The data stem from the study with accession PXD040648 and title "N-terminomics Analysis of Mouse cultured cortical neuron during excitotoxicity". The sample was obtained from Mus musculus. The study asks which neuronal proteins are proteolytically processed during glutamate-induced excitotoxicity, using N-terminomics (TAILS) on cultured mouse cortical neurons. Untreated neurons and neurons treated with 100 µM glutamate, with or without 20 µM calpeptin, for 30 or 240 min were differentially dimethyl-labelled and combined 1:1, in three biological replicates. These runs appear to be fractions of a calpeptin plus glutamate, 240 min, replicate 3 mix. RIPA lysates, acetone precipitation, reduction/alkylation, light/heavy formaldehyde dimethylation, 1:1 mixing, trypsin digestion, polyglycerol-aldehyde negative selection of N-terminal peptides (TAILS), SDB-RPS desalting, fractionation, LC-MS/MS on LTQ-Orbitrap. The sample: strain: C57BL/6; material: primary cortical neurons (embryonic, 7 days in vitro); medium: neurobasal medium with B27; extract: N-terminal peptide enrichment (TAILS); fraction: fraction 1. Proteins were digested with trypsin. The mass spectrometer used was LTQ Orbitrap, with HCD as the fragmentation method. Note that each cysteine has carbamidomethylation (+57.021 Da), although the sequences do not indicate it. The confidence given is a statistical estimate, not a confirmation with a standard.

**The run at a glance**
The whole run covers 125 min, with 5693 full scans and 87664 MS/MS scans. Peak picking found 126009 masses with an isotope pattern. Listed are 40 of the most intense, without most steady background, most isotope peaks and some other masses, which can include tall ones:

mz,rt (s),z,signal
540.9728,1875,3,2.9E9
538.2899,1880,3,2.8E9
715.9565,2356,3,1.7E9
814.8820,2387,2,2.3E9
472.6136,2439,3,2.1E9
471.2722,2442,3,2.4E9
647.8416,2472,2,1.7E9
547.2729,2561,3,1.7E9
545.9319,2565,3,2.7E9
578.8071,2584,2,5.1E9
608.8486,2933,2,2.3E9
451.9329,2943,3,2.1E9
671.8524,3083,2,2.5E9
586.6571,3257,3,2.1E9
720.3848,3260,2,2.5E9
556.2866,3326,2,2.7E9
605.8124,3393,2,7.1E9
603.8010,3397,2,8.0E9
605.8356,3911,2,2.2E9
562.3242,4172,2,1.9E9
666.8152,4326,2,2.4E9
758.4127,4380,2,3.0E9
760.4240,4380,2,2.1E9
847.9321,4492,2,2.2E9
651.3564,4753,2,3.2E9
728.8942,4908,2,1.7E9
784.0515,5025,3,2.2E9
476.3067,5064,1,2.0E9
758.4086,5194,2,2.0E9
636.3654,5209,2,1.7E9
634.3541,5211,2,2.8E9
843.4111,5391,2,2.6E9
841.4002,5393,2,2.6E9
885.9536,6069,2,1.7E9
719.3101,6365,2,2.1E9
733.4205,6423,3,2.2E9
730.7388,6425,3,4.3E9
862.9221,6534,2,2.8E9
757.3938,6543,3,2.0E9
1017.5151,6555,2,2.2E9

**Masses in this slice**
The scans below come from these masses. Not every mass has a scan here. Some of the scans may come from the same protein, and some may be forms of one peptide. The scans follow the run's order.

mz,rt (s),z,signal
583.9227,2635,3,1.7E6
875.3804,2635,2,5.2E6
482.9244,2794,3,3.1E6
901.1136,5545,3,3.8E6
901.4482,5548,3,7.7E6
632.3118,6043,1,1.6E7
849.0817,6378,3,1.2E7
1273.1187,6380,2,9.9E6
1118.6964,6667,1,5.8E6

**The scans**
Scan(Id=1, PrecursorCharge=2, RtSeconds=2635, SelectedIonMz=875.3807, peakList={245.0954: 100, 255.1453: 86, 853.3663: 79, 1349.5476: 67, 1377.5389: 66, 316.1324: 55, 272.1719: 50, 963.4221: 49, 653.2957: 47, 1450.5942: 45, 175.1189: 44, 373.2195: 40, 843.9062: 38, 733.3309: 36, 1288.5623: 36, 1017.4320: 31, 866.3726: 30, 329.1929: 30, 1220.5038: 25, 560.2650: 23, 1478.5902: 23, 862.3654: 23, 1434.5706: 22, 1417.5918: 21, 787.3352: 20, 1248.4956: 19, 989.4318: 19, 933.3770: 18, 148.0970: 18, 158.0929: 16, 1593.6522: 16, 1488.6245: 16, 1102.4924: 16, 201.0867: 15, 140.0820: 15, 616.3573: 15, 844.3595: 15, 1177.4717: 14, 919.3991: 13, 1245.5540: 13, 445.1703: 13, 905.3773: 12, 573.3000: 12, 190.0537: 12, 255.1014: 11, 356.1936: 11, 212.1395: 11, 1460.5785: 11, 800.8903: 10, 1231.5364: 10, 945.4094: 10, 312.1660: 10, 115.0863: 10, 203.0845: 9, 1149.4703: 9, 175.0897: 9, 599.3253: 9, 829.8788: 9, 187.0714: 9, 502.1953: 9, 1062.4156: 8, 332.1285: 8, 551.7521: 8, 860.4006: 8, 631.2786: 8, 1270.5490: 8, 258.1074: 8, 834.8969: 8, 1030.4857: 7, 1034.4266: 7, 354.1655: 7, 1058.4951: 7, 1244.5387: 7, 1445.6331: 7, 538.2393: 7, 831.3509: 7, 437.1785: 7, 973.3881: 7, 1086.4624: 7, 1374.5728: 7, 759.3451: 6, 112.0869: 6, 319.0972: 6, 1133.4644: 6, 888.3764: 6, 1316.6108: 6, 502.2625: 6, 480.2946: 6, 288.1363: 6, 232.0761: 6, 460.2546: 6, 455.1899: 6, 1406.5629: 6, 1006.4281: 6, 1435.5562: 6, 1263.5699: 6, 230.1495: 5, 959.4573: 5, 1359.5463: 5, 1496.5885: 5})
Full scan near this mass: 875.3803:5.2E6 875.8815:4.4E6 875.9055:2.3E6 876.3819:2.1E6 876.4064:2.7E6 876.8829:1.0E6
Top hit: [Acetyl]-AMAEGERTECAETPR, 99%
Ion assignments:
175.1189,y1 +R
272.1719,y2 +P
373.2195,y3 +T
502.2625,y4 +E
573.3000,y5 +A
733.3309,y6 +C
862.3654,y7 +E
963.4221,y8 +T
560.2650,y9++ +R
653.2957,y11++ +GE
245.0954,b2 +[Acetyl]-AM
316.1324,b3 +A
445.1703,b4 +E
502.1953,b5 +G
787.3352,b7 +ER
1017.4320,b9 +TE
1177.4717,b10 +C
1248.4956,b11 +A
1377.5389,b12 +E
1478.5902,b13 +T
158.0929,y1-NH3
255.1453,y2-NH3
356.1936,y3-NH3
844.3595,y7-H2O
945.4094,y8-H2O
1102.4924,y9-NH3
551.7521,y9-NH3++
1231.5364,y10-NH3
1288.5623,y11-NH3
1417.5918,y12-NH3
1488.6245,y13-NH3
1460.5785,b13-H2O
288.1363,a3
759.3451,a7
989.4318,a9
1149.4703,a10
1220.5038,a11
1349.5476,a12
1450.5942,a13
866.3726,p-H2O++
175.0897,int. MA-CO
187.0714,int. EG
201.0867,int. AE
203.0845,int. MA
232.0761,int. CA
258.1074,int. AEG
332.1285,int. MAE
112.0869,imm R-NH3

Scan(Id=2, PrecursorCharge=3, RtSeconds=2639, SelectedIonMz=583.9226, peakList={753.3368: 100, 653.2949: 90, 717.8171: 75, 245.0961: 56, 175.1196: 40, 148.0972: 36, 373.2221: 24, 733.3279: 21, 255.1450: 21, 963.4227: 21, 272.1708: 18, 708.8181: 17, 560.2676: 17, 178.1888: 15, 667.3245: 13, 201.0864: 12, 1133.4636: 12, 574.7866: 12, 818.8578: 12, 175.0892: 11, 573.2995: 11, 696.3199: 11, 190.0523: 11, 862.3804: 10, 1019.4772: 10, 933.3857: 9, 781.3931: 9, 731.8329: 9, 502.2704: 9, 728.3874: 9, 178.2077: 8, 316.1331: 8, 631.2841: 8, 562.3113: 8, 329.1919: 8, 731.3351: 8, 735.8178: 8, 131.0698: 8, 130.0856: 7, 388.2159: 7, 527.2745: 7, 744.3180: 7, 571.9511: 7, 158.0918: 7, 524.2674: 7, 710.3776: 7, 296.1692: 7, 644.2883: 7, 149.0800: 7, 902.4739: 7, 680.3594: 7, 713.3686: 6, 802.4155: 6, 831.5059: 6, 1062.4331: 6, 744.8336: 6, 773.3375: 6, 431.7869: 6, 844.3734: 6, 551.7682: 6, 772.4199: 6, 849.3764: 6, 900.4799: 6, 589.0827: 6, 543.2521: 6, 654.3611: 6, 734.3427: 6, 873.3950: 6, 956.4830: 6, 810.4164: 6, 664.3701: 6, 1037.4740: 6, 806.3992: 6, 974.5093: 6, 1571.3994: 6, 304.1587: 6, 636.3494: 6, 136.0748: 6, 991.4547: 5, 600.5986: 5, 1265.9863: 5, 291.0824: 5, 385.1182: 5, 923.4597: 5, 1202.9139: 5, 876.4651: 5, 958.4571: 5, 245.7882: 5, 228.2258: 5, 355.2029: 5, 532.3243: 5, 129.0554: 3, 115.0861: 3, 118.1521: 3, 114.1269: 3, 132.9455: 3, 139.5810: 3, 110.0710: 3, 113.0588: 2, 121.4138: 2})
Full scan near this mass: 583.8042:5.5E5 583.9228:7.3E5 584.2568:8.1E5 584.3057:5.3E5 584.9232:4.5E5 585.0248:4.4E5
Same neutral mass as scan 1, in a different charge state and at about the same time. Shared peaks include scan 1's y3, y4, y5, y6, y7, y8, y9++ and y11++.
Top hit: [Acetyl]-AMAEGERTECAETPR, 99%
Ion assignments:
175.1196,y1 +R
272.1708,y2 +P
373.2221,y3 +T
502.2704,y4 +E
573.2995,y5 +A
733.3279,y6 +C
862.3804,y7 +E
963.4227,y8 +T
560.2676,y9++ +R
653.2949,y11++ +GE
717.8171,y12++ +E
753.3368,y13++ +A
818.8578,y14++ +M
245.0961,b2 +[Acetyl]-AM
316.1331,b3 +A
158.0918,y1-NH3
255.1450,y2-NH3
355.2029,y3-H2O
844.3734,y7-H2O
644.2883,y11-H2O++
708.8181,y12-H2O++
744.8336,y13-NH3++
201.0864,int. AE

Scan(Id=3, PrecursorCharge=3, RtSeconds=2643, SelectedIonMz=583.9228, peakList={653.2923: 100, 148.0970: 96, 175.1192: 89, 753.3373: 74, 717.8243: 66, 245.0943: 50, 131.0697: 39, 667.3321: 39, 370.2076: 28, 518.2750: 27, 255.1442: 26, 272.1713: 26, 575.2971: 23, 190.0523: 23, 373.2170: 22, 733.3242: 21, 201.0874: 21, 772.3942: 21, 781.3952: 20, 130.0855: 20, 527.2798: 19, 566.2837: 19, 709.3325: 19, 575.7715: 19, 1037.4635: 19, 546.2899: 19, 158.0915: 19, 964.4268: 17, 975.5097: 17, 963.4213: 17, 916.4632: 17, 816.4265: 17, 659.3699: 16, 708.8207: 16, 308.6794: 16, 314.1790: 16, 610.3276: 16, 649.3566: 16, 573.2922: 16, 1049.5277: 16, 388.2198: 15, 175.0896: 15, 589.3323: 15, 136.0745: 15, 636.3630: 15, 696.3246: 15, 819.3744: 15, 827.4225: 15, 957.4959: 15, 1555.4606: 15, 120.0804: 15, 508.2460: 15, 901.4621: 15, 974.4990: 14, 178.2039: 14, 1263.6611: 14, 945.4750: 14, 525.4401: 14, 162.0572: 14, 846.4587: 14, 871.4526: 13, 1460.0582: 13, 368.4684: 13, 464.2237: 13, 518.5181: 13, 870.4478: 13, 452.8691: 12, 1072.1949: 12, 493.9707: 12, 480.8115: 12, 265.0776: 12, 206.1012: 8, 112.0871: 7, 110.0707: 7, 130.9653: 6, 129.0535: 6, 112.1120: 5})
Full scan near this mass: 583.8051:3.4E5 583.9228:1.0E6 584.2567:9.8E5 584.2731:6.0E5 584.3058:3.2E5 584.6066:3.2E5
Same neutral mass as scan 1, in a different charge state and at about the same time. The peaks in common include that scan's b2, y1, y2, y3, y5, y6, y8 and y11++.
Top hit: [Acetyl]-AMAEGERTECAETPR, 99%
Ion assignments:
175.1192,y1 +R
272.1713,y2 +P
373.2170,y3 +T
573.2922,y5 +AE
733.3242,y6 +C
963.4213,y8 +TE
653.2923,y11++ +GER
717.8243,y12++ +E
753.3373,y13++ +A
245.0943,b2 +[Acetyl]-AM
158.0915,y1-NH3
255.1442,y2-NH3
708.8207,y12-H2O++
112.0871,imm R-NH3
964.4268,y8 isotope

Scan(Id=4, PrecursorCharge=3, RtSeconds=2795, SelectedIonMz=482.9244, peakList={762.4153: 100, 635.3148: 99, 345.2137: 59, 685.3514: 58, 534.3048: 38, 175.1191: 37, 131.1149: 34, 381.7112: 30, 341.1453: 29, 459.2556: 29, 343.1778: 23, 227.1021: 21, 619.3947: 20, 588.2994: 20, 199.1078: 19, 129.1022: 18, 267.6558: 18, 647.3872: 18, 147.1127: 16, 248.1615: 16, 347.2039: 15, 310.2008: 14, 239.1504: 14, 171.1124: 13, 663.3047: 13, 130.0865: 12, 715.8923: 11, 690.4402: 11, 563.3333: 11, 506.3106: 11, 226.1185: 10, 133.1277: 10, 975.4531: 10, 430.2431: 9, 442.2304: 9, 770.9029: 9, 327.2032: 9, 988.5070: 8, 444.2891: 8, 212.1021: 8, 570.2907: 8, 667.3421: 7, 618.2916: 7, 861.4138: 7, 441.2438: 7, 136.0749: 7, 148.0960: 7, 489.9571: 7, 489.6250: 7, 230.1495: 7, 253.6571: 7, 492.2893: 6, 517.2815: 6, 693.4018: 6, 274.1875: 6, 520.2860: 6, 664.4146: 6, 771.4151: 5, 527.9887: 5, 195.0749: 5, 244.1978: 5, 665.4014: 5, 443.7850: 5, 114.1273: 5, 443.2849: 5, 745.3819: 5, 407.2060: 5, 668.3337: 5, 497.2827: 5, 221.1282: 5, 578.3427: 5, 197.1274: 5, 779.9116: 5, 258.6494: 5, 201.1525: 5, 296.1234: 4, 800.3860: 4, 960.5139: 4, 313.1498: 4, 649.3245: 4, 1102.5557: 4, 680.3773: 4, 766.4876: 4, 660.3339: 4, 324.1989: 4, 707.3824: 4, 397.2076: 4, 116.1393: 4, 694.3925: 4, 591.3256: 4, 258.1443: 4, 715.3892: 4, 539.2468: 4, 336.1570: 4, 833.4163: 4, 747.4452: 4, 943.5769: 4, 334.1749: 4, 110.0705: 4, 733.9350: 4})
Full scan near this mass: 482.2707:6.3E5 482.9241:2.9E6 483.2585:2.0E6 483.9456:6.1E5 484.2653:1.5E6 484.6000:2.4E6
Top hit: VR[Dimethyl]YSLDPENPTK, 55%
Ion assignments:
147.1127,y1 +K
248.1615,y2 +T
345.2137,y3 +P
459.2556,y4 +N
588.2994,y5 +E
685.3514,y6 +P
343.1778,y6++
800.3860,y7 +D
534.3048,b4
267.6558,b4++
647.3872,b5 +L
324.1989,b5++
762.4153,b6 +D
381.7112,b6++
430.2431,b7++ +P
988.5070,b8 +E
1102.5557,b9 +N
129.1022,y1-H2O
130.0865,y1-NH3
230.1495,y2-H2O
327.2032,y3-H2O
441.2438,y4-H2O
442.2304,y4-NH3
221.1282,y4-H2O++
570.2907,y5-H2O
667.3421,y6-H2O
668.3337,y6-NH3
334.1749,y6-H2O++
517.2815,b4-NH3
258.6494,b4-H2O++
745.3819,b6-NH3
506.3106,a4
619.3947,a5
960.5139,a8
171.1124,int. PT-CO
199.1078,int. PT
212.1021,int. NP
227.1021,int. PE
313.1498,int. NPT
341.1453,int. PEN
539.2468,int. PENPT
136.0749,imm Y

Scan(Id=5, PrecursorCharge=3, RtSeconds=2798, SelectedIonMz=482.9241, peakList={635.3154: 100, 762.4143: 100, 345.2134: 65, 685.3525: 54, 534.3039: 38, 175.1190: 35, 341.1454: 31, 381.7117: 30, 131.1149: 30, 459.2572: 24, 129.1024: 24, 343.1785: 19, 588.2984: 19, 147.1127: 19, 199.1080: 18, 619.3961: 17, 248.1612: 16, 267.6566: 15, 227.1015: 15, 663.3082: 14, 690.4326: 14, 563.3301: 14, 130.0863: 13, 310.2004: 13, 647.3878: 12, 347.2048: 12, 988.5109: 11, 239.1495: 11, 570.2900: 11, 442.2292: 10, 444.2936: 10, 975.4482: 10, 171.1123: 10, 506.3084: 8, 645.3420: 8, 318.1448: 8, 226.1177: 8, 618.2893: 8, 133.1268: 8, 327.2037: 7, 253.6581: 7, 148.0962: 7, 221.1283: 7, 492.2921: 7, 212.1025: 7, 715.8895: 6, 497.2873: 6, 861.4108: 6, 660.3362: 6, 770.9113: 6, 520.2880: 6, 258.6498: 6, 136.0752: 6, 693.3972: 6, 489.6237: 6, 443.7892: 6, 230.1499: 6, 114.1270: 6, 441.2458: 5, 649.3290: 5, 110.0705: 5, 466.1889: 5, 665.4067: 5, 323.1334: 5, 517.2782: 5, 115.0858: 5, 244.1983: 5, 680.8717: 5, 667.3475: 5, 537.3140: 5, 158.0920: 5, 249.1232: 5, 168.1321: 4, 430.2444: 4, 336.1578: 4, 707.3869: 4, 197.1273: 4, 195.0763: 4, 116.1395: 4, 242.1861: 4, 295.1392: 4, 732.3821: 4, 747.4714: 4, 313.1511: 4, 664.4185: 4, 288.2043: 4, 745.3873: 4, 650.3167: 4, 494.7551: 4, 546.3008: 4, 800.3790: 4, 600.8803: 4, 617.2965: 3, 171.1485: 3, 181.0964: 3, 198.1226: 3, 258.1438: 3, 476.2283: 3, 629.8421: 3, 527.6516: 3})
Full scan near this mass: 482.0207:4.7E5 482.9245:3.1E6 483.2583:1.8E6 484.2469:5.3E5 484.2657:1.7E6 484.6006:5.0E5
Top hit: VR[Dimethyl]YSLDPENPTK, 65%
Ion assignments:
147.1127,y1 +K
248.1612,y2 +T
345.2134,y3 +P
459.2572,y4 +N
588.2984,y5 +E
685.3525,y6 +P
343.1785,y6++
800.3790,y7 +D
534.3039,b4
267.6566,b4++
647.3878,b5 +L
762.4143,b6 +D
381.7117,b6++
988.5109,b8 +PE
494.7551,b8++
129.1024,y1-H2O
130.0863,y1-NH3
230.1499,y2-H2O
327.2037,y3-H2O
441.2458,y4-H2O
442.2292,y4-NH3
221.1283,y4-H2O++
570.2900,y5-H2O
667.3475,y6-H2O
517.2782,b4-NH3
258.6498,b4-H2O++
745.3873,b6-NH3
506.3084,a4
619.3961,a5
171.1123,int. PT-CO
181.0964,int. PT-H2O
199.1080,int. PT
212.1025,int. NP
227.1015,int. PE
295.1392,int. NPT-H2O
313.1511,int. NPT
323.1334,int. PEN-H2O
341.1454,int. PEN
136.0752,imm Y

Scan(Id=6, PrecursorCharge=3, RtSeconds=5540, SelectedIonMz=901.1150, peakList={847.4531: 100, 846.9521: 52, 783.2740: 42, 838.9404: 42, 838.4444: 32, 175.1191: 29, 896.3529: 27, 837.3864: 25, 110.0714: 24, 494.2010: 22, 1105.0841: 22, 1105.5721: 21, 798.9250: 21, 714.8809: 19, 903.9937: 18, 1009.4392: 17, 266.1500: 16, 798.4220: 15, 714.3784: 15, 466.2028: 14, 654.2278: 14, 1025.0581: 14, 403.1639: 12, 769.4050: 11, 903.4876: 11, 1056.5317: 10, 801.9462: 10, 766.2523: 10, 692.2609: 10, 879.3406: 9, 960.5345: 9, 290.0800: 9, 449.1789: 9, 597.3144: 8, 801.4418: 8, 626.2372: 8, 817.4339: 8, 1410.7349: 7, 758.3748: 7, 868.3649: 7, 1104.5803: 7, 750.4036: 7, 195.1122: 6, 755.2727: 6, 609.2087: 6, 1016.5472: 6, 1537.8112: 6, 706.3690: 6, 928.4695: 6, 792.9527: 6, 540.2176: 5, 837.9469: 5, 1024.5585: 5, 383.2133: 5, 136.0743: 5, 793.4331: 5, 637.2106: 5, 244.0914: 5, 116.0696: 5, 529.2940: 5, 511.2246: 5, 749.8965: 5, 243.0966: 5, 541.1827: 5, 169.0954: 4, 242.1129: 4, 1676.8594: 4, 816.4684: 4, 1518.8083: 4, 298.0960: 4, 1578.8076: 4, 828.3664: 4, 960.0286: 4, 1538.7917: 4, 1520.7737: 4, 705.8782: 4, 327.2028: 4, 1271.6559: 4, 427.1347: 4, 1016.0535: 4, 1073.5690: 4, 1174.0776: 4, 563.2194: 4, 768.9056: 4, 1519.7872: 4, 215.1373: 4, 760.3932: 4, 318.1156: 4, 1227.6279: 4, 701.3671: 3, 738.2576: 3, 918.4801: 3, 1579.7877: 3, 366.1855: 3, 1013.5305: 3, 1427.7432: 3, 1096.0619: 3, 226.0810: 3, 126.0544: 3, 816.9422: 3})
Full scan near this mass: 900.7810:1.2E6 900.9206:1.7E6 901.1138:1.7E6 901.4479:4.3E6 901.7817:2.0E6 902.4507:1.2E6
Top hit: [Acetyl]-AENHCELLPPAPSGLGAGLGGGLCRR, 90%
Ion assignments:
175.1191,y1 +R
1016.5472,y10
1073.5690,y11 +G
1427.7432,y15
714.3784,y15++
749.8965,y16++ +A
798.4220,y17++ +P
846.9521,y18++ +P
903.4876,y19++ +L
960.0286,y20++ +L
1024.5585,y21++ +E
1104.5803,y22++ +C
243.0966,b2 +[Acetyl]-AE
494.2010,b4 +NH
654.2278,b5 +C
783.2740,b6 +E
896.3529,b7 +L
1009.4392,b8 +L
758.3748,y7-NH3
928.4695,y9-NH3
1056.5317,y11-NH3
1410.7349,y15-NH3
705.8782,y15-NH3++
1578.8076,y17-NH3
837.9469,y18-H2O++
838.4444,y18-NH3++
1016.0535,y21-NH3++
1096.0619,y22-NH3++
637.2106,b5-NH3
766.2523,b6-NH3
879.3406,b7-NH3
466.2028,a4
626.2372,a5
755.2727,a6
868.3649,a7
169.0954,int. PA
195.1122,int. PP
226.0810,int. EN-H2O
242.1129,int. PSG
244.0914,int. EN
266.1500,int. PPA
290.0800,int. CE
298.0960,int. HC
403.1639,int. CEL
541.1827,int. ENHC
110.0714,imm H
714.8809,y15++ isotope
750.4036,y16++ isotope
798.9250,y17++ isotope
838.9404,y18-NH3++ isotope
847.4531,y18++ isotope
903.9937,y19++ isotope
960.5345,y20++ isotope

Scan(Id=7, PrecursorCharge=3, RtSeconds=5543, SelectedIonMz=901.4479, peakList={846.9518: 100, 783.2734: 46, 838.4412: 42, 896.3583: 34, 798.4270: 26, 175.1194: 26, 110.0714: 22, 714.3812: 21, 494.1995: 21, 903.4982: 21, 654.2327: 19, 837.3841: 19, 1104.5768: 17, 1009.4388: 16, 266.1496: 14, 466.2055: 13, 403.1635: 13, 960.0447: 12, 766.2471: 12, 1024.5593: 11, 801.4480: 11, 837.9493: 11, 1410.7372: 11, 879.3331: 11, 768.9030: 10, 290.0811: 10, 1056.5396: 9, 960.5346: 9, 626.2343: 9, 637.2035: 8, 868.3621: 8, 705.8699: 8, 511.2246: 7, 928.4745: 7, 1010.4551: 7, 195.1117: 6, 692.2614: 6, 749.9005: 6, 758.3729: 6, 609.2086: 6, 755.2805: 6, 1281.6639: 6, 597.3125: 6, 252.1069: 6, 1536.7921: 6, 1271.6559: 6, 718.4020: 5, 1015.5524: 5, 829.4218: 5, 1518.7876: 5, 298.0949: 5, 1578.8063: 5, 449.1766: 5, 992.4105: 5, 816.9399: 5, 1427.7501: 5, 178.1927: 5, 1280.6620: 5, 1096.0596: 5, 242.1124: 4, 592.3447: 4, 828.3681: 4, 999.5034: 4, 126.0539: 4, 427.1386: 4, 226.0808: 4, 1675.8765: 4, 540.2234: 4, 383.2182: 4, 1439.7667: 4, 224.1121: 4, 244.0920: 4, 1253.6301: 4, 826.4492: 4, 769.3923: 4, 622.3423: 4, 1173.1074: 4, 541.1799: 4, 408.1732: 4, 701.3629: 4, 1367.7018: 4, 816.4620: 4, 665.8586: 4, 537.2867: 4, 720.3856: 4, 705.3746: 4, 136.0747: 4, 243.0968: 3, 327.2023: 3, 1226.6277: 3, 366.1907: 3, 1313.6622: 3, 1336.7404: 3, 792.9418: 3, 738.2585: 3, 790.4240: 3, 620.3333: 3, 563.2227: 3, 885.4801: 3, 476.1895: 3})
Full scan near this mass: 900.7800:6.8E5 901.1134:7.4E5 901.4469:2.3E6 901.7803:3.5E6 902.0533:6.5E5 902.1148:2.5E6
Relative to scan 6, this peptide measures about 1.00 Da heavier. Shared peaks include scan 6's y15++, y16++, y17++, y18++, y19++, y20++, y21++ and y22++. Moved by the same mass: scan 6's b2 to 244.0920.
Top hit: [Carbamyl]-AENHCELLPPAPSGLGAGLGGGLCRR, 75%
Ion assignments:
175.1194,y1 +R
537.2867,y11++
622.3423,y13++ +GL
665.8586,y14++ +S
1427.7501,y15 +P
714.3812,y15++
749.9005,y16++ +A
798.4270,y17++ +P
846.9518,y18++ +P
903.4982,y19++ +L
960.0447,y20++ +L
1024.5593,y21++ +E
1104.5768,y22++ +C
1173.1074,y23++ +H
244.0920,b2 +[Carbamyl]-AE
449.1766,b7++
701.3629,y6-NH3
758.3729,y7-NH3
928.4745,y9-NH3
999.5034,y10-NH3
1056.5396,y11-NH3
1313.6622,y14-NH3
1410.7372,y15-NH3
705.3746,y15-H2O++
705.8699,y15-NH3++
1578.8063,y17-NH3
1675.8765,y18-NH3
837.9493,y18-H2O++
838.4412,y18-NH3++
1015.5524,y21-H2O++
1096.0596,y22-NH3++
226.0808,b2-H2O
879.3331,b7-H2O
195.1117,int. PP
242.1124,int. PSG
266.1496,int. PPA
290.0811,int. CE
298.0949,int. HC
403.1635,int. CEL
427.1386,int. HCE
540.2234,int. HCEL
541.1799,int. ENHC
110.0714,imm H

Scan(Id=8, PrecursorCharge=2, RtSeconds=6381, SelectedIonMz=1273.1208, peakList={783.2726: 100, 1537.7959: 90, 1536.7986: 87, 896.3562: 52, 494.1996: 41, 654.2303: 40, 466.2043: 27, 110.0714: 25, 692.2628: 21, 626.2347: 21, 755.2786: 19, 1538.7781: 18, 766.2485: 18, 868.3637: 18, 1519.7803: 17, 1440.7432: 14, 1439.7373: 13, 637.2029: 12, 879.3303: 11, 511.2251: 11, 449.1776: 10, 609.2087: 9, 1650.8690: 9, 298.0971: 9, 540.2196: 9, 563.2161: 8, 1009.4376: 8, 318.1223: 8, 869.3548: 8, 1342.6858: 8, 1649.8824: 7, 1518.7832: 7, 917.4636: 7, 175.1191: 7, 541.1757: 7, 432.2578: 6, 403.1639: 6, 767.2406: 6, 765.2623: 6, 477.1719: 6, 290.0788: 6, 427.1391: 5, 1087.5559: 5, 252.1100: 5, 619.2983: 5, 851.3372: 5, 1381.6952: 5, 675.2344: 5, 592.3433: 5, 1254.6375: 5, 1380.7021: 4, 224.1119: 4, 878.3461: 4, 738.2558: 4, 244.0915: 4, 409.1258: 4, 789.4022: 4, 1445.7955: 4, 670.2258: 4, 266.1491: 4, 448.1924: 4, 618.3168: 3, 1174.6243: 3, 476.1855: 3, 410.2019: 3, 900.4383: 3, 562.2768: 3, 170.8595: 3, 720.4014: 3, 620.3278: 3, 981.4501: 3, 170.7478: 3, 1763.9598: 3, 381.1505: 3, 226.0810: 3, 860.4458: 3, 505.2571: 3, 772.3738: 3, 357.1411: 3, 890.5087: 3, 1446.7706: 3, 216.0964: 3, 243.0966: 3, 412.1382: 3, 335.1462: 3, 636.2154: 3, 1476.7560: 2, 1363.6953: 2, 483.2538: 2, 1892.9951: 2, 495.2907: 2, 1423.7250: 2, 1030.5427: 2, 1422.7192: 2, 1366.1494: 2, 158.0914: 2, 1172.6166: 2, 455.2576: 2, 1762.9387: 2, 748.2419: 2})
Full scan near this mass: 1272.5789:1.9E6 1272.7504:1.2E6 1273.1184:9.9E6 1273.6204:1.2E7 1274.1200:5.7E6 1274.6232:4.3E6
Compared with scan 6, this peptide measures about 156.10 Da lighter. Recurring here: that scan's b2, b4, b5, b6, b7, b8 and y1. Moved by the same mass: that scan's y10 to 860.4458 (y9 here), y11 to 917.4636 (y10 here).
Top hit: [Acetyl]-AENHCELLPPAPSGLGAGLGGGLCR, 99%
Ion assignments:
175.1191,y1 +R
335.1462,y2 +C
505.2571,y4 +GL
562.2768,y5 +G
619.2983,y6 +G
789.4022,y8 +GL
860.4458,y9 +A
917.4636,y10 +G
1030.5427,y11 +L
1087.5559,y12 +G
1342.6858,y15 +APS
1439.7373,y16 +P
1536.7986,y17 +P
1649.8824,y18 +L
243.0966,b2 +[Acetyl]-AE
357.1411,b3 +N
494.1996,b4 +H
654.2303,b5 +C
783.2726,b6 +E
896.3562,b7 +L
1009.4376,b8 +L
158.0914,y1-NH3
318.1223,y2-NH3
772.3738,y8-NH3
900.4383,y10-NH3
1254.6375,y14-NH3
1422.7192,y16-NH3
1518.7832,y17-H2O
1519.7803,y17-NH3
476.1855,b4-H2O
477.1719,b4-NH3
636.2154,b5-H2O
637.2029,b5-NH3
765.2623,b6-H2O
766.2485,b6-NH3
878.3461,b7-H2O
879.3303,b7-NH3
466.2043,a4
626.2347,a5
755.2786,a6
868.3637,a7
981.4501,a8
216.0964,int. EN-CO
226.0810,int. EN-H2O
244.0915,int. EN
252.1100,int. NH
266.1491,int. PPA
290.0788,int. CE
298.0971,int. HC
381.1505,int. ENH
403.1639,int. CEL
409.1258,int. HCE-H2O
410.2019,int. PAPSG
412.1382,int. NHC
427.1391,int. HCE
483.2538,int. PSGLGA
540.2196,int. HCEL
110.0714,imm H
1423.7250,y16-NH3 isotope
1440.7432,y16 isotope
1537.7959,y17 isotope

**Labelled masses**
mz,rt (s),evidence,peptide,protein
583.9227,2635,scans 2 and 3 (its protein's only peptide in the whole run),[Acetyl]-AMAEGERTECAETPR,Ppp5c (rests on one peptide)
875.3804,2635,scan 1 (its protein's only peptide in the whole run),[Acetyl]-AMAEGERTECAETPR,Ppp5c (rests on one peptide)
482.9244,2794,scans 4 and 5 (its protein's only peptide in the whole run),VR[Dimethyl]YSLDPENPTK (uncertain),"Rpl17, if the peptide is right (rests on one peptide)"
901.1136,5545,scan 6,[Acetyl]-AENHCELLPPAPSGLGAGLGGGLCRR,Kctd5
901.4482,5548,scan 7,[Carbamyl]-AENHCELLPPAPSGLGAGLGGGLCRR (uncertain),"Kctd5, if the peptide is right"
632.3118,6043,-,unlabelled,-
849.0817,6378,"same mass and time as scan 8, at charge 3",[Acetyl]-AENHCELLPPAPSGLGAGLGGGLCR,Kctd5
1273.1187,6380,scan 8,[Acetyl]-AENHCELLPPAPSGLGAGLGGGLCR,Kctd5
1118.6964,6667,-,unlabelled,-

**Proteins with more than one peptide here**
- Scans 6 and 8: 2 peptides of BTB/POZ domain-containing protein KCTD5 (Kctd5, Q8VC57). These scans cover residues 2-27 of its 234 residues. Scan 7 may belong here too.